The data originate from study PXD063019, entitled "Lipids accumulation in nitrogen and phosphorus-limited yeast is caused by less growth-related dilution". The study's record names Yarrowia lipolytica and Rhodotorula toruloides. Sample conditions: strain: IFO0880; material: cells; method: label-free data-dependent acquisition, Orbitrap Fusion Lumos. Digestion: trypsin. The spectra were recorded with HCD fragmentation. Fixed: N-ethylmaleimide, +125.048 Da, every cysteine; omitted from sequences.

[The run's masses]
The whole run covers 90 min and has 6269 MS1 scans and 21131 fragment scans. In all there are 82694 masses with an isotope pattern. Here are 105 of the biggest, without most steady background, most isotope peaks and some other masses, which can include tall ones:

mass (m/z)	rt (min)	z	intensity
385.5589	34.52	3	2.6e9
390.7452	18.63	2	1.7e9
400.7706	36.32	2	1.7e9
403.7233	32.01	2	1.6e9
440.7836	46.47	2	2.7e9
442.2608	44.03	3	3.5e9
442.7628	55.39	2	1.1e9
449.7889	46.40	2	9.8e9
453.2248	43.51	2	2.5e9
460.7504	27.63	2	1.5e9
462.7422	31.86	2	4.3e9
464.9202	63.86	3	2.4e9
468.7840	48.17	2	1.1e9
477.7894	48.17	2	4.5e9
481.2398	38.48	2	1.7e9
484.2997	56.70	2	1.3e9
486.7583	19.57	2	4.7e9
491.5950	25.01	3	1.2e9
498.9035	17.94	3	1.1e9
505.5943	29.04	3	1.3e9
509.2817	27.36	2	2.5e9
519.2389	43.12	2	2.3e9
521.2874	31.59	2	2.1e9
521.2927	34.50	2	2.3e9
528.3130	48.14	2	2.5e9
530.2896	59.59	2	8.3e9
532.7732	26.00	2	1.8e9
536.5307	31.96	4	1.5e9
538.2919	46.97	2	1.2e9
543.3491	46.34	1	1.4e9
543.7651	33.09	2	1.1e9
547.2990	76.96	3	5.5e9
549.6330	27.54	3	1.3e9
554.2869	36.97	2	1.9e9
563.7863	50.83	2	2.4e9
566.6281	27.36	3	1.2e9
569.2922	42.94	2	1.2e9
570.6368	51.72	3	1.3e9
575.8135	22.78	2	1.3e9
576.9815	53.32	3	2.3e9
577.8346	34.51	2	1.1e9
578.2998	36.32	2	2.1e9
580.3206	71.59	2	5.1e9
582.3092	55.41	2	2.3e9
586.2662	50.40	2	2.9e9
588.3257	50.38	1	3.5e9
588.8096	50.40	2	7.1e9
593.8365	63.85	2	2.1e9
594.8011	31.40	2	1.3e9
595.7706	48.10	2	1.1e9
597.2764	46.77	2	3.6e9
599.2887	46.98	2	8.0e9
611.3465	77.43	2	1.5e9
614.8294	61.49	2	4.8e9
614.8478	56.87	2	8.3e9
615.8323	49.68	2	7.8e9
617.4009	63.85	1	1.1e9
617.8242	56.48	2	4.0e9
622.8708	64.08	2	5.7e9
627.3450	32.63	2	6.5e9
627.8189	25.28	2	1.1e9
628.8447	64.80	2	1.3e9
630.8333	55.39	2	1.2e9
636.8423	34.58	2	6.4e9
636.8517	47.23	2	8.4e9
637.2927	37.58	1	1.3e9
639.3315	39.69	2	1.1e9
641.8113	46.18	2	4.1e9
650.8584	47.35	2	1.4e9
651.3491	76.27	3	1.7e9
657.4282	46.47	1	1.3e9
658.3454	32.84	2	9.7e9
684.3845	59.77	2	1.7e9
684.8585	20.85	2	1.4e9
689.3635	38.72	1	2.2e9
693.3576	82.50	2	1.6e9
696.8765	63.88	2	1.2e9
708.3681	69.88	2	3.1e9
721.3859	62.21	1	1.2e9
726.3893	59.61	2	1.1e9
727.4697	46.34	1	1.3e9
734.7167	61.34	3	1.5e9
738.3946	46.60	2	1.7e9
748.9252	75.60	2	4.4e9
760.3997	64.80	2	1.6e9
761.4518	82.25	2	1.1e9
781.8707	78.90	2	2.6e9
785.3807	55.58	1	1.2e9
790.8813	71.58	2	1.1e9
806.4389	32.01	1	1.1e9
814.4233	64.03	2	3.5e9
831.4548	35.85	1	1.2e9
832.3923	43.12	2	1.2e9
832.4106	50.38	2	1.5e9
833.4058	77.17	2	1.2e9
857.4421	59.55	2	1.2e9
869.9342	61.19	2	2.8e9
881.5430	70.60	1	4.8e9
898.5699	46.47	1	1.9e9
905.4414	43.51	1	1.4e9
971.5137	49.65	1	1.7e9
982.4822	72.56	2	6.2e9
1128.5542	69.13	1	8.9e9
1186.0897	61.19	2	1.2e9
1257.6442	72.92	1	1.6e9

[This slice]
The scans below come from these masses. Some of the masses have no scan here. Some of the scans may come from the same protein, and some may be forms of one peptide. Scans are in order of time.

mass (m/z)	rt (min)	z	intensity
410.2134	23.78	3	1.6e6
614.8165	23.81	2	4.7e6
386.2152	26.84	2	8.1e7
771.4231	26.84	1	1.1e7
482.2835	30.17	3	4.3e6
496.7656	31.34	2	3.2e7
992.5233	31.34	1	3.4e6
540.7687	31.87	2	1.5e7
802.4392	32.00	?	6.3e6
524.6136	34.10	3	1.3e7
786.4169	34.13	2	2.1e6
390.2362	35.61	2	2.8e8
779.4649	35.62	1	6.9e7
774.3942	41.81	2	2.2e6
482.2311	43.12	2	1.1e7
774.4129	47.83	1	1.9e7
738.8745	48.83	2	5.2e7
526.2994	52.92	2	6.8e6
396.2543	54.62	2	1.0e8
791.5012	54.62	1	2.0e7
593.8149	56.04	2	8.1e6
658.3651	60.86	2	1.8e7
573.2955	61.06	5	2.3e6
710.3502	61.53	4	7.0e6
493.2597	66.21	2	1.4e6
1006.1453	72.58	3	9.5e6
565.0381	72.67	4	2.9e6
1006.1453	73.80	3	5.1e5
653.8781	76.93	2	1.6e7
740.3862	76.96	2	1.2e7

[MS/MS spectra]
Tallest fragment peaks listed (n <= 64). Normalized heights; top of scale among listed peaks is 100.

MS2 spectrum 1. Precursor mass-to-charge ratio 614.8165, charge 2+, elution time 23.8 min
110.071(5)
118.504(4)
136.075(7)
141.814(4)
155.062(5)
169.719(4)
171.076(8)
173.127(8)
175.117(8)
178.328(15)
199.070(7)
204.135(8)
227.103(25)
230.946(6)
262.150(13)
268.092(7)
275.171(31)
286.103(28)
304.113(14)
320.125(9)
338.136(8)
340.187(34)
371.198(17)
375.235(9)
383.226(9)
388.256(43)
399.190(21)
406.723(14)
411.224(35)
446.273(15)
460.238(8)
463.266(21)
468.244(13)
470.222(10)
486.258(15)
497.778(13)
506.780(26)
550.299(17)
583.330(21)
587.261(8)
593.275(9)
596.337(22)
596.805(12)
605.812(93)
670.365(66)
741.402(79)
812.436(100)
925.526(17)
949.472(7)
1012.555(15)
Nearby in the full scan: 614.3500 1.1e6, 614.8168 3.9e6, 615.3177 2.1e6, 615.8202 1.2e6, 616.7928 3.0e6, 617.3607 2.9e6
Hits:
  ESSLAASHAISR | 0.99
Annotation:
110.071(5) "imm(H)"
118.504(4) "?"
136.075(7) "?"
141.814(4) "?"
155.062(5) "?"
169.719(4) "?"
171.076(8) "?"
173.127(8) "?"
175.117(8) "y1"
178.328(15) "?"
199.070(7) "b2-H2O"
204.135(8) "?"
227.103(25) "?"
230.946(6) "?"
262.150(13) "y2"
268.092(7) "?"
275.171(31) "?"
286.103(28) "b3-H2O"
304.113(14) "b3"
320.125(9) "?"
338.136(8) "?"
340.187(34) "?"
371.198(17) "y7^2"
375.235(9) "y3"
383.226(9) "?"
388.256(43) "?"
399.190(21) "b4-H2O"
406.723(14) "y8^2"
411.224(35) "?"
446.273(15) "y4"
460.238(8) "?"
463.266(21) "y9^2"
468.244(13) "?"
470.222(10) "b5-H2O"
486.258(15) "?"
497.778(13) "y10-H2O^2"
506.780(26) "y10^2"
550.299(17) "y11^2"
583.330(21) "y5"
587.261(8) "?"
593.275(9) "?"
596.337(22) "?"
596.805(12) "?"
605.812(93) "parent-H2O^2"
670.365(66) "y6"
741.402(79) "y7"
812.436(100) "y8"
925.526(17) "y9"
949.472(7) "b10-H2O"
1012.555(15) "y10"

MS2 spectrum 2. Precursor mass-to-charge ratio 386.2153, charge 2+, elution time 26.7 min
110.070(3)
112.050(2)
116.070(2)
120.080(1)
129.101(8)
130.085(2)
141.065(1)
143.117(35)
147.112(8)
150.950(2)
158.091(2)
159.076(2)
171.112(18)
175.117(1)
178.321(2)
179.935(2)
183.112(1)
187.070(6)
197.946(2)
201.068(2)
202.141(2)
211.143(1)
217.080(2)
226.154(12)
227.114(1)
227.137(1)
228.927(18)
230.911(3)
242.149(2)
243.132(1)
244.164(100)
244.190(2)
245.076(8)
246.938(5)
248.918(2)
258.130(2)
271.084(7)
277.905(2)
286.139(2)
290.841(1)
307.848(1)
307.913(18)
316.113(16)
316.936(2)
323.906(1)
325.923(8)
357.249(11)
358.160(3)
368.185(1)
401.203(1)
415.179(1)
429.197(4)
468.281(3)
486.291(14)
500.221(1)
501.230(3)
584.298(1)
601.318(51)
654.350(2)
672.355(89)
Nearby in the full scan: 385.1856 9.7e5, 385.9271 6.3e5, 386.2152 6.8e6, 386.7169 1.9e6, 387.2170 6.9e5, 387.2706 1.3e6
Hits:
  VADELPK | 0.99
Annotation:
110.070(3) "?"
112.050(2) "?"
116.070(2) "?"
120.080(1) "?"
129.101(8) "y1-H2O"
130.085(2) "y1-NH3"
141.065(1) "?"
143.117(35) "a2"
147.112(8) "y1"
150.950(2) "?"
158.091(2) "?"
159.076(2) "int. AD-CO"
171.112(18) "b2"
175.117(1) "?"
178.321(2) "?"
179.935(2) "?"
183.112(1) "?"
187.070(6) "int. AD"
197.946(2) "?"
201.068(2) "?"
202.141(2) "?"
211.143(1) "int. LP"
217.080(2) "int. DE-CO"
226.154(12) "y2-H2O"
227.114(1) "?"
227.137(1) "y2-NH3"
228.927(18) "?"
230.911(3) "?"
242.149(2) "?"
243.132(1) "int. EL"
244.164(100) "y2"
244.190(2) "?"
245.076(8) "int. DE"
246.938(5) "?"
248.918(2) "?"
258.130(2) "?"
271.084(7) "?"
277.905(2) "?"
286.139(2) "b3"
290.841(1) "?"
307.848(1) "?"
307.913(18) "?"
316.113(16) "int. ADE"
316.936(2) "?"
323.906(1) "?"
325.923(8) "?"
357.249(11) "y3"
358.160(3) "int. DEL"
368.185(1) "?"
401.203(1) "?"
415.179(1) "b4"
429.197(4) "int. ADEL"
468.281(3) "y4-H2O"
486.291(14) "y4"
500.221(1) "?"
501.230(3) "?"
584.298(1) "y5-NH3"
601.318(51) "y5"
654.350(2) "y6-H2O"
672.355(89) "y6"

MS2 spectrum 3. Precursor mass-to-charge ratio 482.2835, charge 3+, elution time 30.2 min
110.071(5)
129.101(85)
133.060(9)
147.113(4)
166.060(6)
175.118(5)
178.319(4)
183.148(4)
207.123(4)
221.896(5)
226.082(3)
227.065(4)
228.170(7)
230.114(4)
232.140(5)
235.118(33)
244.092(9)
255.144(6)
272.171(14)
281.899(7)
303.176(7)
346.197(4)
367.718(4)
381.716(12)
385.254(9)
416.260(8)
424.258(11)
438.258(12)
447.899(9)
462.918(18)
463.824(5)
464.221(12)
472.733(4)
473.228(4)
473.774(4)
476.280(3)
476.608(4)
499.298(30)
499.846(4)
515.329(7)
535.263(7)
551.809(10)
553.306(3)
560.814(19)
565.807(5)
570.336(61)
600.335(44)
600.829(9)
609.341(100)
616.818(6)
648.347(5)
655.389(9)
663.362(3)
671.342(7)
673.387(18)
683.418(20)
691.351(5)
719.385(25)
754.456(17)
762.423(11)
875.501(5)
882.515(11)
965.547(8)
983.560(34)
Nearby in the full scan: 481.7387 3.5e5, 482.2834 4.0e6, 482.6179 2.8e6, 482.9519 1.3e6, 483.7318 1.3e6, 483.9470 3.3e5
Hits:
  VKPHTQALANLPR | 0.99
Annotation:
110.071(5) "imm(H)"
129.101(85) "?"
133.060(9) "?"
147.113(4) "?"
166.060(6) "?"
175.118(5) "y1"
178.319(4) "?"
183.148(4) "?"
207.123(4) "int. PH-CO"
221.896(5) "?"
226.082(3) "?"
227.065(4) "?"
228.170(7) "b2"
230.114(4) "int. TQ"
232.140(5) "?"
235.118(33) "int. PH"
244.092(9) "?"
255.144(6) "y2-NH3"
272.171(14) "y2"
281.899(7) "?"
303.176(7) "?"
346.197(4) "b6^2"
367.718(4) "?"
381.716(12) "b7^2"
385.254(9) "y3"
416.260(8) "?"
424.258(11) "?"
438.258(12) "b8^2"
447.899(9) "?"
462.918(18) "?"
463.824(5) "?"
464.221(12) "int. PHTQ"
472.733(4) "?"
473.228(4) "?"
473.774(4) "b9^2"
476.280(3) "parent-H2O^3"
476.608(4) "parent-NH3^3"
499.298(30) "y4"
499.846(4) "?"
515.329(7) "?"
535.263(7) "int. PHTQA"
551.809(10) "y10-H2O^2"
553.306(3) "y5-NH3"
560.814(19) "y10^2"
565.807(5) "?"
570.336(61) "y5"
600.335(44) "y11-H2O^2"
600.829(9) "y11-NH3^2"
609.341(100) "y11^2"
616.818(6) "?"
648.347(5) "int. PHTQAL"
655.389(9) "?"
663.362(3) "?"
671.342(7) "?"
673.387(18) "y12^2"
683.418(20) "y6"
691.351(5) "?"
719.385(25) "?"
754.456(17) "y7"
762.423(11) "b7"
875.501(5) "b8"
882.515(11) "y8"
965.547(8) "y9-H2O"
983.560(34) "y9"

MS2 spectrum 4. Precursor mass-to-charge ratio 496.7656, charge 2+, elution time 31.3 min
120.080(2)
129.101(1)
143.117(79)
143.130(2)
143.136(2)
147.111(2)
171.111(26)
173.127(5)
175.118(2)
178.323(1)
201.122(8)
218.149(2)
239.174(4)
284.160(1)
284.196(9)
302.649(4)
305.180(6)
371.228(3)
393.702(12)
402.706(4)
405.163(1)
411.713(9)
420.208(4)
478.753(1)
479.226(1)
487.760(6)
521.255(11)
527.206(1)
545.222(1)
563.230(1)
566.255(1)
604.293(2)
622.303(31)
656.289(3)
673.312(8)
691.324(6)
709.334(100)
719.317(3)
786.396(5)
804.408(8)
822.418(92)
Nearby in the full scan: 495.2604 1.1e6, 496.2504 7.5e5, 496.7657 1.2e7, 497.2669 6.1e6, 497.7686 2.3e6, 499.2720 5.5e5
Hits:
  GILSTTDSAK | 0.99
Annotation:
120.080(2) "?"
129.101(1) "y1-H2O"
143.117(79) "a2"
143.130(2) "?"
143.136(2) "?"
147.111(2) "y1"
171.111(26) "b2"
173.127(5) "?"
175.118(2) "?"
178.323(1) "?"
201.122(8) "y2-NH3"
218.149(2) "y2"
239.174(4) "?"
284.160(1) "?"
284.196(9) "b3"
302.649(4) "y6-H2O^2"
305.180(6) "y3"
371.228(3) "b4"
393.702(12) "?"
402.706(4) "y8-H2O^2"
405.163(1) "int. STTD"
411.713(9) "y8^2"
420.208(4) "y4"
478.753(1) "?"
479.226(1) "?"
487.760(6) "parent-H2O^2"
521.255(11) "y5"
527.206(1) "?"
545.222(1) "?"
563.230(1) "?"
566.255(1) "?"
604.293(2) "y6-H2O"
622.303(31) "y6"
656.289(3) "?"
673.312(8) "?"
691.324(6) "y7-H2O"
709.334(100) "y7"
719.317(3) "?"
786.396(5) "?"
804.408(8) "y8-H2O"
822.418(92) "y8"

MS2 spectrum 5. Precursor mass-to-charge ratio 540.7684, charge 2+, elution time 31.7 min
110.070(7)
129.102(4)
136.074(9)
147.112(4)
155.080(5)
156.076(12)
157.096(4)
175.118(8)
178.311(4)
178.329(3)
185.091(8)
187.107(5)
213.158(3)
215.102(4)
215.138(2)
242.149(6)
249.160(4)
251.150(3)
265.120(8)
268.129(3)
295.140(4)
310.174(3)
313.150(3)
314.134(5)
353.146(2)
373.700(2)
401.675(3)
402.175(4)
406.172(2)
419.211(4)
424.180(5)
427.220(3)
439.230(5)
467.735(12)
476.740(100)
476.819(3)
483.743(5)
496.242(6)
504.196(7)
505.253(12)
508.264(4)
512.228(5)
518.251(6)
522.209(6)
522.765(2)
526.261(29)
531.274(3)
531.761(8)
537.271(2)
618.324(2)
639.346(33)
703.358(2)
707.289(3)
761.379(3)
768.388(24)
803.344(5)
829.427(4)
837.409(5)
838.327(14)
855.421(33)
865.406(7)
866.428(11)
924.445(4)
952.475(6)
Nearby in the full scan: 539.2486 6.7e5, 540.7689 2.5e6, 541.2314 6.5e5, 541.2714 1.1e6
Hits:
  AGPSELSTYR | 0.99
Annotation:
110.070(7) "?"
129.102(4) "?"
136.074(9) "imm(Y)"
147.112(4) "?"
155.080(5) "int. GP"
156.076(12) "?"
157.096(4) "int. PS-CO"
175.118(8) "y1"
178.311(4) "?"
178.329(3) "?"
185.091(8) "int. PS"
187.107(5) "?"
213.158(3) "?"
215.102(4) "?"
215.138(2) "?"
242.149(6) "?"
249.160(4) "?"
251.150(3) "?"
265.120(8) "int. TY"
268.129(3) "?"
295.140(4) "b4-H2O"
310.174(3) "?"
313.150(3) "b4"
314.134(5) "int. PSE"
353.146(2) "?"
373.700(2) "?"
401.675(3) "?"
402.175(4) "?"
406.172(2) "?"
419.211(4) "y7-H2O^2"
424.180(5) "b5-H2O"
427.220(3) "int. PSEL"
439.230(5) "y3"
467.735(12) "y8-H2O^2"
476.740(100) "y8^2"
476.819(3) "?"
483.743(5) "?"
496.242(6) "y9-H2O^2"
504.196(7) "?"
505.253(12) "y9^2"
508.264(4) "?"
512.228(5) "?"
518.251(6) "?"
522.209(6) "?"
522.765(2) "?"
526.261(29) "y4"
531.274(3) "?"
531.761(8) "parent-H2O^2"
537.271(2) "b6-H2O"
618.324(2) "?"
639.346(33) "y5"
703.358(2) "?"
707.289(3) "?"
761.379(3) "?"
768.388(24) "y6"
803.344(5) "?"
829.427(4) "?"
837.409(5) "y7-H2O"
838.327(14) "?"
855.421(33) "y7"
865.406(7) "?"
866.428(11) "?"
924.445(4) "?"
952.475(6) "y8"

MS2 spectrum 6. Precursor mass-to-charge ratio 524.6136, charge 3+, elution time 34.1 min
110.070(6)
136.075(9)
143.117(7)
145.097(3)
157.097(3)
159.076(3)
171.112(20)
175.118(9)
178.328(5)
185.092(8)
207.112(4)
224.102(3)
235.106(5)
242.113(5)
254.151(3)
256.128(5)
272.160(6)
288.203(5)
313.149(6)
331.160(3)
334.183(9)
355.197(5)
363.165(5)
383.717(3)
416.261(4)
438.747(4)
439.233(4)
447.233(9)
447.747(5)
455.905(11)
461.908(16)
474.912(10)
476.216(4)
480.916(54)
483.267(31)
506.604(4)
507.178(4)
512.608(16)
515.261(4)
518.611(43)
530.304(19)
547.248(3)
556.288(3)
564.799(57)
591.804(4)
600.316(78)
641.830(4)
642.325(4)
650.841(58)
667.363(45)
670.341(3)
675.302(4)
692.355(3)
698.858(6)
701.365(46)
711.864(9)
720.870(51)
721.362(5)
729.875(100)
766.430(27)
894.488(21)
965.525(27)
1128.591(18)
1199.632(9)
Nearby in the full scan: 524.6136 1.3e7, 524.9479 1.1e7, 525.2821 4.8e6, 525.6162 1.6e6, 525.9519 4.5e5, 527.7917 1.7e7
Hits:
  IGTTAYAQVHNQIR | 0.99
Annotation:
110.070(6) "imm(H)"
136.075(9) "imm(Y)"
143.117(7) "a2"
145.097(3) "?"
157.097(3) "?"
159.076(3) "int. GT"
171.112(20) "b2"
175.118(9) "y1"
178.328(5) "?"
185.092(8) "?"
207.112(4) "int. AY-CO"
224.102(3) "?"
235.106(5) "int. AY"
242.113(5) "?"
254.151(3) "b3-H2O"
256.128(5) "?"
272.160(6) "b3"
288.203(5) "y2"
313.149(6) "?"
331.160(3) "int. GTTA"
334.183(9) "y5^2"
355.197(5) "b4-H2O"
363.165(5) "int. YAQ"
383.717(3) "y6^2"
416.261(4) "y3"
438.747(4) "?"
439.233(4) "y7-NH3^2"
447.233(9) "?"
447.747(5) "y7^2"
455.905(11) "?"
461.908(16) "?"
474.912(10) "?"
476.216(4) "?"
480.916(54) "?"
483.267(31) "y8^2"
506.604(4) "?"
507.178(4) "?"
512.608(16) "?"
515.261(4) "?"
518.611(43) "parent-H2O^3"
530.304(19) "y4"
547.248(3) "?"
556.288(3) "y9-NH3^2"
564.799(57) "y9^2"
591.804(4) "y10-NH3^2"
600.316(78) "y10^2"
641.830(4) "y11-H2O^2"
642.325(4) "y11-NH3^2"
650.841(58) "y11^2"
667.363(45) "y5"
670.341(3) "?"
675.302(4) "?"
692.355(3) "y12-H2O^2"
698.858(6) "?"
701.365(46) "y12^2"
711.864(9) "?"
720.870(51) "y13-H2O^2"
721.362(5) "y13-NH3^2"
729.875(100) "y13^2"
766.430(27) "y6"
894.488(21) "y7"
965.525(27) "y8"
1128.591(18) "y9"
1199.632(9) "y10"

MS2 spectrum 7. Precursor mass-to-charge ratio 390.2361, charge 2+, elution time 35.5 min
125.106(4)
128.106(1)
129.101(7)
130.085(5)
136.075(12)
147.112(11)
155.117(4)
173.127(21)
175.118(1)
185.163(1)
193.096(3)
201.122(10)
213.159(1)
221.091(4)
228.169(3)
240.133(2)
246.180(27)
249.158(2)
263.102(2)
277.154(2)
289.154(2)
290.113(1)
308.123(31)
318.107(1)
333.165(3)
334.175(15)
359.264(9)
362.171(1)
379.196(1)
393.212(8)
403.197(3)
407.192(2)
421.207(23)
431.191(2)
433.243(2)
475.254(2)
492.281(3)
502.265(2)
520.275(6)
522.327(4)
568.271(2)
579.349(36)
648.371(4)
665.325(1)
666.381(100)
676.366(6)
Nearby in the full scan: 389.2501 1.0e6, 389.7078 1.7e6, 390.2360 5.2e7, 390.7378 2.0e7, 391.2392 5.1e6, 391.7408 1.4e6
Hits:
  LSGYIVK | 0.98
Annotation:
125.106(4) "?"
128.106(1) "?"
129.101(7) "y1-H2O"
130.085(5) "y1-NH3"
136.075(12) "imm(Y)"
147.112(11) "y1"
155.117(4) "?"
173.127(21) "a2"
175.118(1) "?"
185.163(1) "int. IV-CO"
193.096(3) "int. GY-CO"
201.122(10) "b2"
213.159(1) "int. IV"
221.091(4) "int. GY"
228.169(3) "y2-H2O"
240.133(2) "b3-H2O"
246.180(27) "y2"
249.158(2) "int. YI-CO"
263.102(2) "?"
277.154(2) "int. YI"
289.154(2) "?"
290.113(1) "int. SGY-H2O"
308.123(31) "int. SGY"
318.107(1) "?"
333.165(3) "?"
334.175(15) "int. GYI"
359.264(9) "y3"
362.171(1) "?"
379.196(1) "?"
393.212(8) "a4"
403.197(3) "b4-H2O"
407.192(2) "?"
421.207(23) "b4"
431.191(2) "?"
433.243(2) "int. GYIV"
475.254(2) "?"
492.281(3) "?"
502.265(2) "?"
520.275(6) "?"
522.327(4) "y4"
568.271(2) "?"
579.349(36) "y5"
648.371(4) "y6-H2O"
665.325(1) "?"
666.381(100) "y6"
676.366(6) "?"

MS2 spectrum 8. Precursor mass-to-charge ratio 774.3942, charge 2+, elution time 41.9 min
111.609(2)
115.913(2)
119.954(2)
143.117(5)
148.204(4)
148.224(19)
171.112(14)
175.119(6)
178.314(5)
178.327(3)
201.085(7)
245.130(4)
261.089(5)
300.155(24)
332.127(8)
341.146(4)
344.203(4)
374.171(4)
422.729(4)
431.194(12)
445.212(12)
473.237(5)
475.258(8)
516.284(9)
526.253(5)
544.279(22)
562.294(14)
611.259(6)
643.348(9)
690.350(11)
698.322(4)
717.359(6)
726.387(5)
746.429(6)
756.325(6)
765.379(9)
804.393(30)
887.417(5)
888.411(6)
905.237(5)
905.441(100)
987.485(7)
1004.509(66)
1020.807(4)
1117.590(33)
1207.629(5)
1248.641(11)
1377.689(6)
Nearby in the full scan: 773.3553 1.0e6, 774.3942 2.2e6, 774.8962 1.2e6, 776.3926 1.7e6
Hits:
  VAEMLVTNQSSNVR | 0.99
Annotation:
111.609(2) "?"
115.913(2) "?"
119.954(2) "?"
143.117(5) "a2"
148.204(4) "?"
148.224(19) "?"
171.112(14) "b2"
175.119(6) "y1"
178.314(5) "?"
178.327(3) "?"
201.085(7) "int. AE"
245.130(4) "int. ML"
261.089(5) "int. EM"
300.155(24) "b3"
332.127(8) "int. AEM"
341.146(4) "?"
344.203(4) "?"
374.171(4) "int. EML"
422.729(4) "?"
431.194(12) "b4"
445.212(12) "int. AEML"
473.237(5) "?"
475.258(8) "y4"
516.284(9) "a5"
526.253(5) "?"
544.279(22) "b5"
562.294(14) "y5"
611.259(6) "?"
643.348(9) "b6"
690.350(11) "y6"
698.322(4) "?"
717.359(6) "?"
726.387(5) "b7-H2O"
746.429(6) "?"
756.325(6) "?"
765.379(9) "parent-H2O^2"
804.393(30) "y7"
887.417(5) "?"
888.411(6) "y8-NH3"
905.237(5) "?"
905.441(100) "y8"
987.485(7) "y9-NH3"
1004.509(66) "y9"
1020.807(4) "?"
1117.590(33) "y10"
1207.629(5) "?"
1248.641(11) "y11"
1377.689(6) "y12"

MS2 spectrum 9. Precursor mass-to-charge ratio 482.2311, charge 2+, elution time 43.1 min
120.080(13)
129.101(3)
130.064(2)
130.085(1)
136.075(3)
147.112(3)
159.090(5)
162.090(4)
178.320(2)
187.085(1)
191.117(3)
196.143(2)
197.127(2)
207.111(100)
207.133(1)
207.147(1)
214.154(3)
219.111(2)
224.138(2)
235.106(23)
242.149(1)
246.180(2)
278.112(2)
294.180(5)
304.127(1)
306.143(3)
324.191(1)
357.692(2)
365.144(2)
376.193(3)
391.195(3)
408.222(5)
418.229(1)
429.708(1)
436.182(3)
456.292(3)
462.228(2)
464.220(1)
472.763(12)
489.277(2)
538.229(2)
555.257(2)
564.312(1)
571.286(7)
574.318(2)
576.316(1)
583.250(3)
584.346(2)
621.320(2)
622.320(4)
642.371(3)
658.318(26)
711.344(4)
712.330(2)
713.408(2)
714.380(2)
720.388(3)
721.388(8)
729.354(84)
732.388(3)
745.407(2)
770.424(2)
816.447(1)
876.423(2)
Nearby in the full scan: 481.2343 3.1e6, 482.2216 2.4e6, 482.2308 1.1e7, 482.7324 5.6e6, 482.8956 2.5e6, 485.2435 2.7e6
Hits:
  SFASYNFK | 0.99
Annotation:
120.080(13) "imm(F)"
129.101(3) "y1-H2O"
130.064(2) "?"
130.085(1) "y1-NH3"
136.075(3) "imm(Y)"
147.112(3) "y1"
159.090(5) "?"
162.090(4) "?"
178.320(2) "?"
187.085(1) "?"
191.117(3) "int. FA-CO"
196.143(2) "?"
197.127(2) "?"
207.111(100) "a2"
207.133(1) "?"
207.147(1) "?"
214.154(3) "?"
219.111(2) "int. FA"
224.138(2) "?"
235.106(23) "b2"
242.149(1) "?"
246.180(2) "?"
278.112(2) "int. YN"
294.180(5) "y2"
304.127(1) "?"
306.143(3) "b3"
324.191(1) "?"
357.692(2) "?"
365.144(2) "int. SYN"
376.193(3) "?"
391.195(3) "y3-NH3"
408.222(5) "y3"
418.229(1) "?"
429.708(1) "y7-H2O^2"
436.182(3) "int. ASYN"
456.292(3) "?"
462.228(2) "?"
464.220(1) "?"
472.763(12) "?"
489.277(2) "?"
538.229(2) "b5-H2O"
555.257(2) "?"
564.312(1) "?"
571.286(7) "y4"
574.318(2) "?"
576.316(1) "?"
583.250(3) "?"
584.346(2) "?"
621.320(2) "?"
622.320(4) "?"
642.371(3) "?"
658.318(26) "y5"
711.344(4) "y6-H2O"
712.330(2) "y6-NH3"
713.408(2) "?"
714.380(2) "?"
720.388(3) "?"
721.388(8) "?"
729.354(84) "y6"
732.388(3) "?"
745.407(2) "?"
770.424(2) "?"
816.447(1) "?"
876.423(2) "y7"

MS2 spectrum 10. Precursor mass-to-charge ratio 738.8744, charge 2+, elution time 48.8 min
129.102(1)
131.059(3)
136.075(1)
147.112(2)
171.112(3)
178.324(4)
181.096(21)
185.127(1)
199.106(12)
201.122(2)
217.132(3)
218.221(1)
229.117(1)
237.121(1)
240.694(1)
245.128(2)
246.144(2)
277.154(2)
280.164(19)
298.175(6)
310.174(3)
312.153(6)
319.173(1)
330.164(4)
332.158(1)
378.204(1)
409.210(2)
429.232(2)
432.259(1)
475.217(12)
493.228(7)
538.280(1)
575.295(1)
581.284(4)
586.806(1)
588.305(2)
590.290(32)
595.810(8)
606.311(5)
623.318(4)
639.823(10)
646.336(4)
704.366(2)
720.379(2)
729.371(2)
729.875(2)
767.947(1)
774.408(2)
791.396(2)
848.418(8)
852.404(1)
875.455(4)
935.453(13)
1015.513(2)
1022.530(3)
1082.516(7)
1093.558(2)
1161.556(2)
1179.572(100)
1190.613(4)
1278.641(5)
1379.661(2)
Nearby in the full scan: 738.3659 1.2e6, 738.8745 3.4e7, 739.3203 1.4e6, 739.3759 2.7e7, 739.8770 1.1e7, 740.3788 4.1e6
Hits:
  PTVPFSGSGNTLSGR | 0.99
Annotation:
129.102(1) "?"
131.059(3) "?"
136.075(1) "?"
147.112(2) "?"
171.112(3) "a2"
178.324(4) "?"
181.096(21) "b2-H2O"
185.127(1) "?"
199.106(12) "b2"
201.122(2) "int. TV"
217.132(3) "int. PF-CO"
218.221(1) "?"
229.117(1) "?"
237.121(1) "?"
240.694(1) "?"
245.128(2) "int. PF"
246.144(2) "?"
277.154(2) "?"
280.164(19) "b3-H2O"
298.175(6) "b3"
310.174(3) "?"
312.153(6) "?"
319.173(1) "y3"
330.164(4) "?"
332.158(1) "int. PFS"
378.204(1) "?"
409.210(2) "?"
429.232(2) "?"
432.259(1) "y4"
475.217(12) "?"
493.228(7) "?"
538.280(1) "?"
575.295(1) "?"
581.284(4) "y12-H2O^2"
586.806(1) "?"
588.305(2) "?"
590.290(32) "y12^2"
595.810(8) "?"
606.311(5) "?"
623.318(4) "?"
639.823(10) "y13^2"
646.336(4) "?"
704.366(2) "y7"
720.379(2) "?"
729.371(2) "?"
729.875(2) "parent-H2O^2"
767.947(1) "?"
774.408(2) "?"
791.396(2) "y8"
848.418(8) "y9"
852.404(1) "?"
875.455(4) "?"
935.453(13) "y10"
1015.513(2) "?"
1022.530(3) "?"
1082.516(7) "y11"
1093.558(2) "?"
1161.556(2) "y12-H2O"
1179.572(100) "y12"
1190.613(4) "?"
1278.641(5) "y13"
1379.661(2) "?"

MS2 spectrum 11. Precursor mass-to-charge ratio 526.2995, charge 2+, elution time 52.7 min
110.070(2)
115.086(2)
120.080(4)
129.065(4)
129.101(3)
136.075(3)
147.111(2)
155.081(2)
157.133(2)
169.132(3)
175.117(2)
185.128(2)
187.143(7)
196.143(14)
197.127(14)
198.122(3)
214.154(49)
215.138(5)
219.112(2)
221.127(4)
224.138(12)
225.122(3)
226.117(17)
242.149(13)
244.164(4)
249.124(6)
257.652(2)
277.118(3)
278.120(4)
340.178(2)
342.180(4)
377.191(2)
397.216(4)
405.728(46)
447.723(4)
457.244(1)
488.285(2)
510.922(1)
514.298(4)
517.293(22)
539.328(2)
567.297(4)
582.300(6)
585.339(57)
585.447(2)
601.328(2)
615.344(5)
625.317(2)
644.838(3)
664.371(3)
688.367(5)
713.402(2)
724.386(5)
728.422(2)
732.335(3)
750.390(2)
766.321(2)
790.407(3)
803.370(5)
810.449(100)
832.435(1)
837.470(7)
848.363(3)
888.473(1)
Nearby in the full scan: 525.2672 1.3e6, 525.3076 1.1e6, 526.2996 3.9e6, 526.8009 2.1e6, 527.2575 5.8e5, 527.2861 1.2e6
Hits:
  QIPQPPFPK | 0.99
Annotation:
110.070(2) "?"
115.086(2) "?"
120.080(4) "imm(F)"
129.065(4) "?"
129.101(3) "y1-H2O"
136.075(3) "?"
147.111(2) "y1"
155.081(2) "?"
157.133(2) "?"
169.132(3) "?"
175.117(2) "?"
185.128(2) "?"
187.143(7) "?"
196.143(14) "?"
197.127(14) "?"
198.122(3) "int. PQ-CO"
214.154(49) "a2"
215.138(5) "?"
219.112(2) "?"
221.127(4) "?"
224.138(12) "b2-H2O"
225.122(3) "b2-NH3"
226.117(17) "int. PQ"
242.149(13) "b2"
244.164(4) "y2"
249.124(6) "?"
257.652(2) "?"
277.118(3) "?"
278.120(4) "?"
340.178(2) "?"
342.180(4) "int. PPF"
377.191(2) "?"
397.216(4) "y7-NH3^2"
405.728(46) "y7^2"
447.723(4) "?"
457.244(1) "?"
488.285(2) "y4"
510.922(1) "?"
514.298(4) "?"
517.293(22) "parent-H2O^2"
539.328(2) "?"
567.297(4) "?"
582.300(6) "?"
585.339(57) "y5"
585.447(2) "?"
601.328(2) "?"
615.344(5) "?"
625.317(2) "?"
644.838(3) "?"
664.371(3) "?"
688.367(5) "?"
713.402(2) "y6"
724.386(5) "?"
728.422(2) "?"
732.335(3) "?"
750.390(2) "?"
766.321(2) "?"
790.407(3) "?"
803.370(5) "?"
810.449(100) "y7"
832.435(1) "?"
837.470(7) "?"
848.363(3) "?"
888.473(1) "?"

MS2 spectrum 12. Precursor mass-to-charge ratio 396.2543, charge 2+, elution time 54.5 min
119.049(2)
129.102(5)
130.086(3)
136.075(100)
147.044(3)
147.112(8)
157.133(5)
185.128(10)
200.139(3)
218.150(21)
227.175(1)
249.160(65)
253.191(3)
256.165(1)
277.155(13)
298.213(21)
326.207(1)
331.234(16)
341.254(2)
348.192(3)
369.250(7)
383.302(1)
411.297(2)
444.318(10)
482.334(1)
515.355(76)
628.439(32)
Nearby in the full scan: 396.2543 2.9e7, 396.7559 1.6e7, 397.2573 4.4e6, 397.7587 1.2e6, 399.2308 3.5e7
Hits:
  YLALLAK | 0.99
Annotation:
119.049(2) "?"
129.102(5) "y1-H2O"
130.086(3) "y1-NH3"
136.075(100) "imm(Y)"
147.044(3) "?"
147.112(8) "y1"
157.133(5) "int. LA-CO"
185.128(10) "int. LA"
200.139(3) "y2-H2O"
218.150(21) "y2"
227.175(1) "int. LL"
249.160(65) "a2"
253.191(3) "?"
256.165(1) "?"
277.155(13) "b2"
298.213(21) "int. LAL"
326.207(1) "?"
331.234(16) "y3"
341.254(2) "?"
348.192(3) "b3"
369.250(7) "int. ALLA"
383.302(1) "?"
411.297(2) "int. LALL"
444.318(10) "y4"
482.334(1) "?"
515.355(76) "y5"
628.439(32) "y6"

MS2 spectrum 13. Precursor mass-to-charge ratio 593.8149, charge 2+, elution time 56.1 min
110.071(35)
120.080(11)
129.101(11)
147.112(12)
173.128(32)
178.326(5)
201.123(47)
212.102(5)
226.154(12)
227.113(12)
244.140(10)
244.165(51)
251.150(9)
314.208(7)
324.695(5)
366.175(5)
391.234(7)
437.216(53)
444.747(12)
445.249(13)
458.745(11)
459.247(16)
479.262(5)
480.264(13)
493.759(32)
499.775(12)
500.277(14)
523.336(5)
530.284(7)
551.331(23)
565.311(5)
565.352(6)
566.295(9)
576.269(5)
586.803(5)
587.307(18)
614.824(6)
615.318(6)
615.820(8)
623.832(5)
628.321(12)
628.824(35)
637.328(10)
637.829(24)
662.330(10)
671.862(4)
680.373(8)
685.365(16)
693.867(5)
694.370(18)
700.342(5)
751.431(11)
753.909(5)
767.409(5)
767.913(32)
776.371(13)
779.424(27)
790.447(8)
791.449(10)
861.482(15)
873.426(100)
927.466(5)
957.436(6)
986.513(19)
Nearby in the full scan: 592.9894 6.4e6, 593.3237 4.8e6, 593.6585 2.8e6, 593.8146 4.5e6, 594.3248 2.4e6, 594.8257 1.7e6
Hits:
  TVLPNMADVAR | 0.90
Annotation:
110.071(35) "?"
120.080(11) "?"
129.101(11) "?"
147.112(12) "?"
173.128(32) "a2"
178.326(5) "?"
201.123(47) "b2"
212.102(5) "?"
226.154(12) "?"
227.113(12) "?"
244.140(10) "?"
244.165(51) "?"
251.150(9) "?"
314.208(7) "b3"
324.695(5) "?"
366.175(5) "?"
391.234(7) "?"
437.216(53) "y8^2"
444.747(12) "?"
445.249(13) "?"
458.745(11) "?"
459.247(16) "?"
479.262(5) "?"
480.264(13) "?"
493.759(32) "y9^2"
499.775(12) "?"
500.277(14) "?"
523.336(5) "?"
530.284(7) "?"
551.331(23) "?"
565.311(5) "?"
565.352(6) "?"
566.295(9) "?"
576.269(5) "?"
586.803(5) "?"
587.307(18) "?"
614.824(6) "?"
615.318(6) "?"
615.820(8) "?"
623.832(5) "?"
628.321(12) "?"
628.824(35) "?"
637.328(10) "?"
637.829(24) "?"
662.330(10) "y6"
671.862(4) "?"
680.373(8) "?"
685.365(16) "?"
693.867(5) "?"
694.370(18) "?"
700.342(5) "?"
751.431(11) "?"
753.909(5) "?"
767.409(5) "?"
767.913(32) "?"
776.371(13) "y7"
779.424(27) "?"
790.447(8) "?"
791.449(10) "?"
861.482(15) "?"
873.426(100) "y8"
927.466(5) "?"
957.436(6) "?"
986.513(19) "y9"

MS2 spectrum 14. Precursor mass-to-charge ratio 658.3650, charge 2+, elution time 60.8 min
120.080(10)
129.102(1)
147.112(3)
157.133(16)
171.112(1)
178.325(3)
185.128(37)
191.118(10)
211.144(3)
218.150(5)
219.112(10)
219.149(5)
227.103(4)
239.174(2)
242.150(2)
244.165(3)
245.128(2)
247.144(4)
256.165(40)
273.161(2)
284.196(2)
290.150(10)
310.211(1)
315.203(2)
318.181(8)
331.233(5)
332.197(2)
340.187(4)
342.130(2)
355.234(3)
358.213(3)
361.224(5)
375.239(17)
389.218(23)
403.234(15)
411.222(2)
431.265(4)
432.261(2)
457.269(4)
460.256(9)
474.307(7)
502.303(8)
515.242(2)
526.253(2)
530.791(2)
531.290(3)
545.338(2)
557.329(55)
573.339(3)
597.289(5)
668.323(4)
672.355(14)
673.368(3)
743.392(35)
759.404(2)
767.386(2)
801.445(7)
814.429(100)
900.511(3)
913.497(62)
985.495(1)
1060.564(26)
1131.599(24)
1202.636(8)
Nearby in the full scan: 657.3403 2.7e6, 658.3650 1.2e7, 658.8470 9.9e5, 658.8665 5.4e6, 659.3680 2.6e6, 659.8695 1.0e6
Hits:
  IAAFVAADPELAK | 0.99
Annotation:
120.080(10) "imm(F)"
129.102(1) "y1-H2O"
147.112(3) "y1"
157.133(16) "a2"
171.112(1) "int. VA"
178.325(3) "?"
185.128(37) "b2"
191.118(10) "int. AF-CO"
211.144(3) "?"
218.150(5) "y2"
219.112(10) "int. AF"
219.149(5) "int. FV-CO"
227.103(4) "int. PE"
239.174(2) "?"
242.150(2) "int. VAA"
244.165(3) "?"
245.128(2) "?"
247.144(4) "int. FV"
256.165(40) "b3"
273.161(2) "?"
284.196(2) "?"
290.150(10) "int. AAF"
310.211(1) "?"
315.203(2) "?"
318.181(8) "int. AFV"
331.233(5) "y3"
332.197(2) "?"
340.187(4) "int. PEL"
342.130(2) "int. DPE"
355.234(3) "?"
358.213(3) "?"
361.224(5) "?"
375.239(17) "a4"
389.218(23) "int. AAFV"
403.234(15) "b4"
411.222(2) "int. PELA"
431.265(4) "?"
432.261(2) "?"
457.269(4) "?"
460.256(9) "?"
474.307(7) "a5"
502.303(8) "b5"
515.242(2) "?"
526.253(2) "?"
530.791(2) "y10^2"
531.290(3) "?"
545.338(2) "?"
557.329(55) "y5"
573.339(3) "b6"
597.289(5) "?"
668.323(4) "?"
672.355(14) "y6"
673.368(3) "?"
743.392(35) "y7"
759.404(2) "b8"
767.386(2) "?"
801.445(7) "?"
814.429(100) "y8"
900.511(3) "?"
913.497(62) "y9"
985.495(1) "b10"
1060.564(26) "y10"
1131.599(24) "y11"
1202.636(8) "y12"

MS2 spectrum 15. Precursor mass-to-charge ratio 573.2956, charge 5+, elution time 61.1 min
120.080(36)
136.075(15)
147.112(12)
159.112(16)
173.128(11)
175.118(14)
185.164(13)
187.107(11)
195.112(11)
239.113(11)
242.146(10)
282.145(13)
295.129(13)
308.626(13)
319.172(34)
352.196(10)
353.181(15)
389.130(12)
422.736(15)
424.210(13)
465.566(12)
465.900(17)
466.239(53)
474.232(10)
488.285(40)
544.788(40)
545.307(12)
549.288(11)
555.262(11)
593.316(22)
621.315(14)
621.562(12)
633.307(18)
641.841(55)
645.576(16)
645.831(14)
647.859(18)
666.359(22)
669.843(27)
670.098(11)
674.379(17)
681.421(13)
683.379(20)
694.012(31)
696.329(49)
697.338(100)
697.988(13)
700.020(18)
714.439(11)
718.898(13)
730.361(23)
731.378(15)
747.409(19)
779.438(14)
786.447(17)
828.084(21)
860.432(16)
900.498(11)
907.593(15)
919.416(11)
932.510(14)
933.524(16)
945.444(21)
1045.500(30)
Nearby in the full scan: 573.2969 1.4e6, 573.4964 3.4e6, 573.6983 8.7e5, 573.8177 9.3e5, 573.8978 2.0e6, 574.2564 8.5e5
Hits:
  VSPPPPVVPETPRDPHDHELSLFGSR | 0.90
Annotation:
120.080(36) "imm(F)"
136.075(15) "?"
147.112(12) "?"
159.112(16) "a2"
173.128(11) "?"
175.118(14) "y1"
185.164(13) "?"
187.107(11) "b2"
195.112(11) "?"
239.113(11) "?"
242.146(10) "?"
282.145(13) "int. SPP"
295.129(13) "?"
308.626(13) "?"
319.172(34) "y3"
352.196(10) "?"
353.181(15) "?"
389.130(12) "?"
422.736(15) "?"
424.210(13) "?"
465.566(12) "y12^3"
465.900(17) "y12^3 13C"
466.239(53) "y4"
474.232(10) "?"
488.285(40) "int. PPPPV"
544.788(40) "?"
545.307(12) "?"
549.288(11) "?"
555.262(11) "?"
593.316(22) "?"
621.315(14) "?"
621.562(12) "?"
633.307(18) "?"
641.841(55) "?"
645.576(16) "?"
645.831(14) "?"
647.859(18) "?"
666.359(22) "y6"
669.843(27) "?"
670.098(11) "?"
674.379(17) "b7"
681.421(13) "?"
683.379(20) "?"
694.012(31) "?"
696.329(49) "int. PETPRD"
697.338(100) "y18^3"
697.988(13) "?"
700.020(18) "?"
714.439(11) "?"
718.898(13) "?"
730.361(23) "y19^3"
731.378(15) "?"
747.409(19) "?"
779.438(14) "y7"
786.447(17) "?"
828.084(21) "y22^3"
860.432(16) "y23^3"
900.498(11) "?"
907.593(15) "?"
919.416(11) "?"
932.510(14) "?"
933.524(16) "?"
945.444(21) "?"
1045.500(30) "y18^2"

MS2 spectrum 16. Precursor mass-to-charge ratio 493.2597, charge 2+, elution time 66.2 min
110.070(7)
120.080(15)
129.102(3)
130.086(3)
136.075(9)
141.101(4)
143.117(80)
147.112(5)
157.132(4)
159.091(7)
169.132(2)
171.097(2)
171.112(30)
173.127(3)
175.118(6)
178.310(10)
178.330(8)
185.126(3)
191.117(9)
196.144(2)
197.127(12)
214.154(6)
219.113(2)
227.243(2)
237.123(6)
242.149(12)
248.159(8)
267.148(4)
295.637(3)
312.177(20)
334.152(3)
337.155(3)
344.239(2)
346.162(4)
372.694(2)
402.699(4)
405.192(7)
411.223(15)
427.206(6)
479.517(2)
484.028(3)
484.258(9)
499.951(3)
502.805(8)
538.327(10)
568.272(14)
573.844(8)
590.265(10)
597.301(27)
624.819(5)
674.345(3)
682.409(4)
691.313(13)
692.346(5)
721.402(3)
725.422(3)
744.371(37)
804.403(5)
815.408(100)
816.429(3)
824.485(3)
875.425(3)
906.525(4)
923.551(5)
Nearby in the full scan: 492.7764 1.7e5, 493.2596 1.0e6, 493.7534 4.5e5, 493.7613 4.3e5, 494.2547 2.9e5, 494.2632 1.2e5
Hits:
  GLAFWYTK | 0.99
Annotation:
110.070(7) "?"
120.080(15) "imm(F)"
129.102(3) "y1-H2O"
130.086(3) "y1-NH3"
136.075(9) "imm(Y)"
141.101(4) "?"
143.117(80) "a2"
147.112(5) "y1"
157.132(4) "int. LA-CO"
159.091(7) "imm(W)"
169.132(2) "?"
171.097(2) "?"
171.112(30) "b2"
173.127(3) "?"
175.118(6) "?"
178.310(10) "?"
178.330(8) "?"
185.126(3) "int. LA"
191.117(9) "int. AF-CO"
196.144(2) "?"
197.127(12) "?"
214.154(6) "a3"
219.113(2) "int. AF"
227.243(2) "?"
237.123(6) "?"
242.149(12) "b3"
248.159(8) "y2"
267.148(4) "?"
295.637(3) "?"
312.177(20) "?"
334.152(3) "int. FW"
337.155(3) "?"
344.239(2) "?"
346.162(4) "?"
372.694(2) "y5^2"
402.699(4) "?"
405.192(7) "int. AFW"
411.223(15) "y3"
427.206(6) "?"
479.517(2) "?"
484.028(3) "?"
484.258(9) "parent-H2O^2"
499.951(3) "?"
502.805(8) "?"
538.327(10) "?"
568.272(14) "?"
573.844(8) "?"
590.265(10) "?"
597.301(27) "y4"
624.819(5) "?"
674.345(3) "?"
682.409(4) "?"
691.313(13) "?"
692.346(5) "?"
721.402(3) "?"
725.422(3) "?"
744.371(37) "y5"
804.403(5) "?"
815.408(100) "y6"
816.429(3) "?"
824.485(3) "?"
875.425(3) "?"
906.525(4) "?"
923.551(5) "?"

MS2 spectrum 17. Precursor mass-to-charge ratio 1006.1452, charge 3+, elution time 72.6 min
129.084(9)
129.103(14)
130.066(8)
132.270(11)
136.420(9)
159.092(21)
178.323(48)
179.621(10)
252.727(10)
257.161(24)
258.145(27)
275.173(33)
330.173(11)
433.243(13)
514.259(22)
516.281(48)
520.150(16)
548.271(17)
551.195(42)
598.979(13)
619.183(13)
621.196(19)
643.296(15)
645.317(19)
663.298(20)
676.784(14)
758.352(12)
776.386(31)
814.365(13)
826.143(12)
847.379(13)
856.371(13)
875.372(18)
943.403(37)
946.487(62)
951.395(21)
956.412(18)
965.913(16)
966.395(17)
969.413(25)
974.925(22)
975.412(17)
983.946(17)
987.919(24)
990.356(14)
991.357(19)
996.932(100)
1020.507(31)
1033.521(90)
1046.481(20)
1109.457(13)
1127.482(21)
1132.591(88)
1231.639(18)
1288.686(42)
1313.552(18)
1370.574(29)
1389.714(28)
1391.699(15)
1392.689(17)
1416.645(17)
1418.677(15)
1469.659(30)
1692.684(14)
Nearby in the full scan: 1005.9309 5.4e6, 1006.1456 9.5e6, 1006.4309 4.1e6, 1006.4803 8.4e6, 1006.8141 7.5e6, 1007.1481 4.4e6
Hits:
  NYVHAGGDEPSWGVGTTGVVSGIIDDGTQK | 0.99
Annotation:
129.084(9) "?"
129.103(14) "y1-H2O"
130.066(8) "?"
132.270(11) "?"
136.420(9) "?"
159.092(21) "imm(W)"
178.323(48) "?"
179.621(10) "?"
252.727(10) "?"
257.161(24) "y2-H2O"
258.145(27) "y2-NH3"
275.173(33) "y2"
330.173(11) "?"
433.243(13) "y4"
514.259(22) "?"
516.281(48) "?"
520.150(16) "?"
548.271(17) "y5"
551.195(42) "?"
598.979(13) "?"
619.183(13) "?"
621.196(19) "?"
643.296(15) "?"
645.317(19) "?"
663.298(20) "y6"
676.784(14) "b13-H2O^2"
758.352(12) "?"
776.386(31) "y7"
814.365(13) "b16^2"
826.143(12) "?"
847.379(13) "?"
856.371(13) "b17-NH3^2"
875.372(18) "?"
943.403(37) "b9"
946.487(62) "y9"
951.395(21) "?"
956.412(18) "?"
965.913(16) "?"
966.395(17) "?"
969.413(25) "?"
974.925(22) "?"
975.412(17) "?"
983.946(17) "b20-NH3^2"
987.919(24) "?"
990.356(14) "?"
991.357(19) "?"
996.932(100) "?"
1020.507(31) "?"
1033.521(90) "y10"
1046.481(20) "?"
1109.457(13) "b11-H2O"
1127.482(21) "b11"
1132.591(88) "y11"
1231.639(18) "?"
1288.686(42) "y13"
1313.552(18) "b12"
1370.574(29) "b13"
1389.714(28) "y14"
1391.699(15) "?"
1392.689(17) "?"
1416.645(17) "?"
1418.677(15) "?"
1469.659(30) "b14"
1692.684(14) "?"

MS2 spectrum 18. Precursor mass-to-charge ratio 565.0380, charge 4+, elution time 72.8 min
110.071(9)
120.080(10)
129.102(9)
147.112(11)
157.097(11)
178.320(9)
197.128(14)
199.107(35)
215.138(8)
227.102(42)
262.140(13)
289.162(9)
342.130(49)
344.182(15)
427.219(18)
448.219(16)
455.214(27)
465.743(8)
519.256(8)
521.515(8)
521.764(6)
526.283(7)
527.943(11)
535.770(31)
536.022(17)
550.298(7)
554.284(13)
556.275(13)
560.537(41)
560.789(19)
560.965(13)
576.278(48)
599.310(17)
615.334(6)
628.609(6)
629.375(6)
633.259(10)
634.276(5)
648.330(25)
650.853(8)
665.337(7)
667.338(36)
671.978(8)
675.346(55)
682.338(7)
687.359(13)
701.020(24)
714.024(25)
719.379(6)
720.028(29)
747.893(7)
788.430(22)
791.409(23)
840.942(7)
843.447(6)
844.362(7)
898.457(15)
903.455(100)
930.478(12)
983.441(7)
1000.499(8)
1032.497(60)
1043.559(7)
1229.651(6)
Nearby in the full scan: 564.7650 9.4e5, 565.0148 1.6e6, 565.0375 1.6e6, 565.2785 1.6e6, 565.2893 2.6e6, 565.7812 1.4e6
Hits:
  VGTGFDVSGHASVLSGVHDFLR | 0.99
Annotation:
110.071(9) "imm(H)"
120.080(10) "imm(F)"
129.102(9) "a2"
147.112(11) "?"
157.097(11) "b2"
178.320(9) "?"
197.128(14) "?"
199.107(35) "?"
215.138(8) "?"
227.102(42) "?"
262.140(13) "?"
289.162(9) "?"
342.130(49) "?"
344.182(15) "y5^2"
427.219(18) "?"
448.219(16) "?"
455.214(27) "?"
465.743(8) "y8^2"
519.256(8) "?"
521.515(8) "?"
521.764(6) "?"
526.283(7) "?"
527.943(11) "y15^3"
535.770(31) "?"
536.022(17) "?"
550.298(7) "y4"
554.284(13) "?"
556.275(13) "?"
560.537(41) "parent-H2O^4"
560.789(19) "parent-H2O^4 13C"
560.965(13) "y16^3"
576.278(48) "?"
599.310(17) "y17^3"
615.334(6) "y11^2"
628.609(6) "?"
629.375(6) "?"
633.259(10) "?"
634.276(5) "?"
648.330(25) "y18^3"
650.853(8) "y12^2"
665.337(7) "?"
667.338(36) "y19^3"
671.978(8) "?"
675.346(55) "?"
682.338(7) "?"
687.359(13) "y5"
701.020(24) "y20^3"
714.024(25) "?"
719.379(6) "y13^2"
720.028(29) "y21^3"
747.893(7) "y14^2"
788.430(22) "?"
791.409(23) "y15^2"
840.942(7) "y16^2"
843.447(6) "y7"
844.362(7) "?"
898.457(15) "y17^2"
903.455(100) "?"
930.478(12) "y8"
983.441(7) "?"
1000.499(8) "y19^2"
1032.497(60) "?"
1043.559(7) "y9"
1229.651(6) "y11"

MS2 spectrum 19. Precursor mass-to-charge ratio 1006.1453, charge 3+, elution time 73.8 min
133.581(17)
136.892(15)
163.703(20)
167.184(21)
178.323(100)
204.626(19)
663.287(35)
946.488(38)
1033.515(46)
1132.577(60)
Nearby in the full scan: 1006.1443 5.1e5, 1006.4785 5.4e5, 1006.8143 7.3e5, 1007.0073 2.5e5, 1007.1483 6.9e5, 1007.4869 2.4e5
The same precursor as scan 17. Shared peaks include that scan's y6, y9, y10 and y11.
Hits:
  NYVHAGGDEPSWGVGTTGVVSGIIDDGTQK | 0.60
Annotation:
133.581(17) "?"
136.892(15) "?"
163.703(20) "?"
167.184(21) "?"
178.323(100) "?"
204.626(19) "?"
663.287(35) "y6"
946.488(38) "y9"
1033.515(46) "y10"
1132.577(60) "y11"

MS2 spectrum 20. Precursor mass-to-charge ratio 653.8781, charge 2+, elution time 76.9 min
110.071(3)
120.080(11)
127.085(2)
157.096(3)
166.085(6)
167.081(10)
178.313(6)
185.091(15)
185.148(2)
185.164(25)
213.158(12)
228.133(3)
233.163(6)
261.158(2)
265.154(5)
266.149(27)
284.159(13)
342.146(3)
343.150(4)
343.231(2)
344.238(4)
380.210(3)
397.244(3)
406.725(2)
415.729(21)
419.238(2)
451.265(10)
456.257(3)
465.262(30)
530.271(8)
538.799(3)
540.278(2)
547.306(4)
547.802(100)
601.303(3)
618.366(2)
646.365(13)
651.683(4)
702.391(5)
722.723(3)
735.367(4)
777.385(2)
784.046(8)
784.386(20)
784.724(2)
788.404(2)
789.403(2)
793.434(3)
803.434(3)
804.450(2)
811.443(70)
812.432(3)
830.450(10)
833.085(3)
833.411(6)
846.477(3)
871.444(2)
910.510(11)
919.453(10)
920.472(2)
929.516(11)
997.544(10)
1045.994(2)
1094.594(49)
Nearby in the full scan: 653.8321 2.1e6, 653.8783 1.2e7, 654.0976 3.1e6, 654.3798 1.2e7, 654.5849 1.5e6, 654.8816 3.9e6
Hits:
  LVPSVPLAHGAVF | 0.99
Annotation:
110.071(3) "imm(H)"
120.080(11) "imm(F)"
127.085(2) "?"
157.096(3) "int. PS-CO"
166.085(6) "y1"
167.081(10) "int. PS-H2O"
178.313(6) "?"
185.091(15) "int. PS"
185.148(2) "?"
185.164(25) "a2"
213.158(12) "b2"
228.133(3) "int. GAV"
233.163(6) "?"
261.158(2) "?"
265.154(5) "y2"
266.149(27) "int. VPS-H2O"
284.159(13) "int. VPS"
342.146(3) "?"
343.150(4) "?"
343.231(2) "?"
344.238(4) "?"
380.210(3) "?"
397.244(3) "b4"
406.725(2) "?"
415.729(21) "?"
419.238(2) "int. PLAH"
451.265(10) "?"
456.257(3) "?"
465.262(30) "?"
530.271(8) "y5"
538.799(3) "y11-H2O^2"
540.278(2) "?"
547.306(4) "?"
547.802(100) "y11^2"
601.303(3) "y6"
618.366(2) "?"
646.365(13) "?"
651.683(4) "?"
702.391(5) "?"
722.723(3) "?"
735.367(4) "?"
777.385(2) "?"
784.046(8) "?"
784.386(20) "?"
784.724(2) "?"
788.404(2) "?"
789.403(2) "?"
793.434(3) "?"
803.434(3) "?"
804.450(2) "?"
811.443(70) "y8"
812.432(3) "?"
830.450(10) "?"
833.085(3) "?"
833.411(6) "?"
846.477(3) "?"
871.444(2) "?"
910.510(11) "y9"
919.453(10) "?"
920.472(2) "?"
929.516(11) "?"
997.544(10) "y10"
1045.994(2) "?"
1094.594(49) "y11"

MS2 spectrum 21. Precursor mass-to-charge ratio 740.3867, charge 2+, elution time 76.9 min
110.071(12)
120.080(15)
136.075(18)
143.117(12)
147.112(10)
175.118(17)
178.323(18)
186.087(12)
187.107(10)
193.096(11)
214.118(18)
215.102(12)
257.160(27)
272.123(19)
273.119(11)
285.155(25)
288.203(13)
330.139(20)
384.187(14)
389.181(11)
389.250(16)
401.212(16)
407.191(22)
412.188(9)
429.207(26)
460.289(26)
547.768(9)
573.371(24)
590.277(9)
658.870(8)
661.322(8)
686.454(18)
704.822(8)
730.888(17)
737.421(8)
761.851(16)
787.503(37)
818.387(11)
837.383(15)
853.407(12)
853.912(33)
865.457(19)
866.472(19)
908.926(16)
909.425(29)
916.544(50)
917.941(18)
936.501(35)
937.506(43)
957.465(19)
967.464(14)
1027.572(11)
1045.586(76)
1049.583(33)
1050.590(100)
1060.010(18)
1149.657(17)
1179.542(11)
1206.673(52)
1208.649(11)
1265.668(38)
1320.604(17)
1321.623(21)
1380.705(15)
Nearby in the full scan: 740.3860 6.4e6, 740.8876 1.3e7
Hits:
  VDGYEETLLATLR | 0.99
Annotation:
110.071(12) "?"
120.080(15) "?"
136.075(18) "imm(Y)"
143.117(12) "?"
147.112(10) "?"
175.118(17) "y1"
178.323(18) "?"
186.087(12) "?"
187.107(10) "a2"
193.096(11) "?"
214.118(18) "?"
215.102(12) "b2"
257.160(27) "?"
272.123(19) "b3"
273.119(11) "?"
285.155(25) "?"
288.203(13) "y2"
330.139(20) "?"
384.187(14) "?"
389.181(11) "?"
389.250(16) "y3"
401.212(16) "?"
407.191(22) "?"
412.188(9) "?"
429.207(26) "?"
460.289(26) "y4"
547.768(9) "?"
573.371(24) "y5"
590.277(9) "?"
658.870(8) "?"
661.322(8) "?"
686.454(18) "y6"
704.822(8) "?"
730.888(17) "?"
737.421(8) "?"
761.851(16) "?"
787.503(37) "y7"
818.387(11) "?"
837.383(15) "?"
853.407(12) "?"
853.912(33) "?"
865.457(19) "?"
866.472(19) "?"
908.926(16) "?"
909.425(29) "?"
916.544(50) "y8"
917.941(18) "?"
936.501(35) "?"
937.506(43) "?"
957.465(19) "?"
967.464(14) "?"
1027.572(11) "y9-H2O"
1045.586(76) "y9"
1049.583(33) "?"
1050.590(100) "?"
1060.010(18) "?"
1149.657(17) "?"
1179.542(11) "?"
1206.673(52) "?"
1208.649(11) "y10"
1265.668(38) "y11"
1320.604(17) "?"
1321.623(21) "?"
1380.705(15) "y12"
Likely also present: SGQGVLAEFTLVEK, charge 2, m/z 739.40; its peaks: 147.112: y1 | 273.119: b3 | 330.139: b4 | 429.207: b5 | 936.501: y8 | 1049.583: y9

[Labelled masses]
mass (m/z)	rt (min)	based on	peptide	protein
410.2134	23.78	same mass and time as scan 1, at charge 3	ESSLAASHAISR	STE/STE11 protein kinase (A0A0K3C431)
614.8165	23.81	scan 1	ESSLAASHAISR	STE/STE11 protein kinase (A0A0K3C431)
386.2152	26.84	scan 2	VADELPK	RHTO0S18e00474g1_1 (A0A061BEP9)
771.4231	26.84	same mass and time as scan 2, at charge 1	VADELPK	RHTO0S18e00474g1_1 (A0A061BEP9)
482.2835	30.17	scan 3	VKPHTQALANLPR	Complex 1 LYR protein domain-containing protein (A0A0K3CMS8)
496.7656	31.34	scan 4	GILSTTDSAK	Armadillo-type fold (A0A2T0A3L8)
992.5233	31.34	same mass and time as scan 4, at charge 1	GILSTTDSAK	Armadillo-type fold (A0A2T0A3L8)
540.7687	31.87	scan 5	AGPSELSTYR	STE/STE11 protein kinase (A0A0K3C431)
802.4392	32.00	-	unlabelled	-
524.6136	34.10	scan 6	IGTTAYAQVHNQIR	Armadillo-type fold (A0A2T0A3L8)
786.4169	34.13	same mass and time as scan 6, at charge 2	IGTTAYAQVHNQIR	Armadillo-type fold (A0A2T0A3L8)
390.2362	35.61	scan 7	LSGYIVK	RHTO0S18e00474g1_1 (A0A061BEP9)
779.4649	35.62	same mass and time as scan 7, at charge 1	LSGYIVK	RHTO0S18e00474g1_1 (A0A061BEP9)
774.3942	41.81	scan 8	VAEMLVTNQSSNVR	Armadillo-type fold (A0A2T0A3L8)
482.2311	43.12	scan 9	SFASYNFK	Complex 1 LYR protein domain-containing protein (A0A0K3CMS8)
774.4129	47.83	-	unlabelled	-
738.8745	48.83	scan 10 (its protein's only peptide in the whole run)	PTVPFSGSGNTLSGR	FGENESH: predicted gene_7.162 protein (A0A0K3CL34) (rests on one peptide)
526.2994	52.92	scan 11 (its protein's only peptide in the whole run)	QIPQPPFPK	Deoxycytidylate deaminase (A0A0K3C7M0) (rests on one peptide)
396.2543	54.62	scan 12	YLALLAK	RHTO0S18e00474g1_1 (A0A061BEP9)
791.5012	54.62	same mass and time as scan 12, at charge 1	YLALLAK	RHTO0S18e00474g1_1 (A0A061BEP9)
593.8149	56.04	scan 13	TVLPNMADVAR	RHTO0S18e00474g1_1 (A0A061BEP9)
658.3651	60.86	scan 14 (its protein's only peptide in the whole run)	IAAFVAADPELAK	BY PROTMAP: gi|472582460|gb|EMS20146.1| amidohydrolase family protein [Rhodosporidium toruloides NP11] gi|647402412|emb|CDR48666.1| RHTO0S19e01992g1_1 [Rhodosporidium toruloides] (A0A0K3CLK1) (rests on one peptide)
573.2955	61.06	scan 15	VSPPPPVVPETPRDPHDHELSLFGSR	BY PROTMAP: gi|472586126|gb|EMS23654.1| Legume-like lectin [Rhodosporidium toruloides NP11] gi|647397790|emb|CDR41054.1| RHTO0S05e11254g1_1 [Rhodosporidium toruloides] (A0A0K3CSZ4)
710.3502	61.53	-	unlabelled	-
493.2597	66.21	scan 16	GLAFWYTK	BY PROTMAP: gi|472586126|gb|EMS23654.1| Legume-like lectin [Rhodosporidium toruloides NP11] gi|647397790|emb|CDR41054.1| RHTO0S05e11254g1_1 [Rhodosporidium toruloides] (A0A0K3CSZ4)
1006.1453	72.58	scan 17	NYVHAGGDEPSWGVGTTGVVSGIIDDGTQK	BY PROTMAP: gi|472586126|gb|EMS23654.1| Legume-like lectin [Rhodosporidium toruloides NP11] gi|647397790|emb|CDR41054.1| RHTO0S05e11254g1_1 [Rhodosporidium toruloides] (A0A0K3CSZ4)
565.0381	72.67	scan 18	VGTGFDVSGHASVLSGVHDFLR	BY PROTMAP: gi|472586126|gb|EMS23654.1| Legume-like lectin [Rhodosporidium toruloides NP11] gi|647397790|emb|CDR41054.1| RHTO0S05e11254g1_1 [Rhodosporidium toruloides] (A0A0K3CSZ4)
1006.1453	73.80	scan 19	NYVHAGGDEPSWGVGTTGVVSGIIDDGTQK (uncertain)	BY PROTMAP: gi|472586126|gb|EMS23654.1| Legume-like lectin [Rhodosporidium toruloides NP11] gi|647397790|emb|CDR41054.1| RHTO0S05e11254g1_1 [Rhodosporidium toruloides] (A0A0K3CSZ4), if the peptide is right
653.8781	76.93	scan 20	LVPSVPLAHGAVF	BY PROTMAP: gi|472586126|gb|EMS23654.1| Legume-like lectin [Rhodosporidium toruloides NP11] gi|647397790|emb|CDR41054.1| RHTO0S05e11254g1_1 [Rhodosporidium toruloides] (A0A0K3CSZ4)
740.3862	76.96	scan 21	VDGYEETLLATLR	STE/STE11 protein kinase (A0A0K3C431)

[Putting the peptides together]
- Scans 1, 5 and 21: 3 peptides of STE/STE11 protein kinase (FGENESH: predicted gene_1.175, A0A0K3C431). These scans cover residues 24-35, 120-129 and 512-524 of its 1427 residues.
- Scans 2, 7, 12 and 13: 4 peptides of RHTO0S18e00474g1_1 (RHTO0S_18e00474g, A0A061BEP9). These scans cover residues 35-45, 137-143 and 297-310 of its 403 residues.
- Scans 3 and 9: 2 peptides of Complex 1 LYR protein domain-containing protein (FGENESH: predicted gene_8.187, A0A0K3CMS8). These scans cover residues 2-14 and 42-49 of its 184 residues.
- Scans 4, 6 and 8: 3 peptides of Armadillo-type fold (AAT19DRAFT_16480, A0A2T0A3L8). These scans cover residues 2081-2090, 2329-2342 and 2767-2780 of its 2843 residues.
- Scans 15, 16, 17, 18 and 20: 5 peptides of BY PROTMAP: gi|472586126|gb|EMS23654.1| Legume-like lectin [Rhodosporidium toruloides NP11] gi|647397790|emb|CDR41054.1| RHTO0S05e11254g1_1 [Rhodosporidium toruloides] (FGENESH: predicted gene_12.327, A0A0K3CSZ4). These scans cover residues 47-81, 125-132, 149-174 and 200-229 of its 556 residues. Scan 19 may belong here too.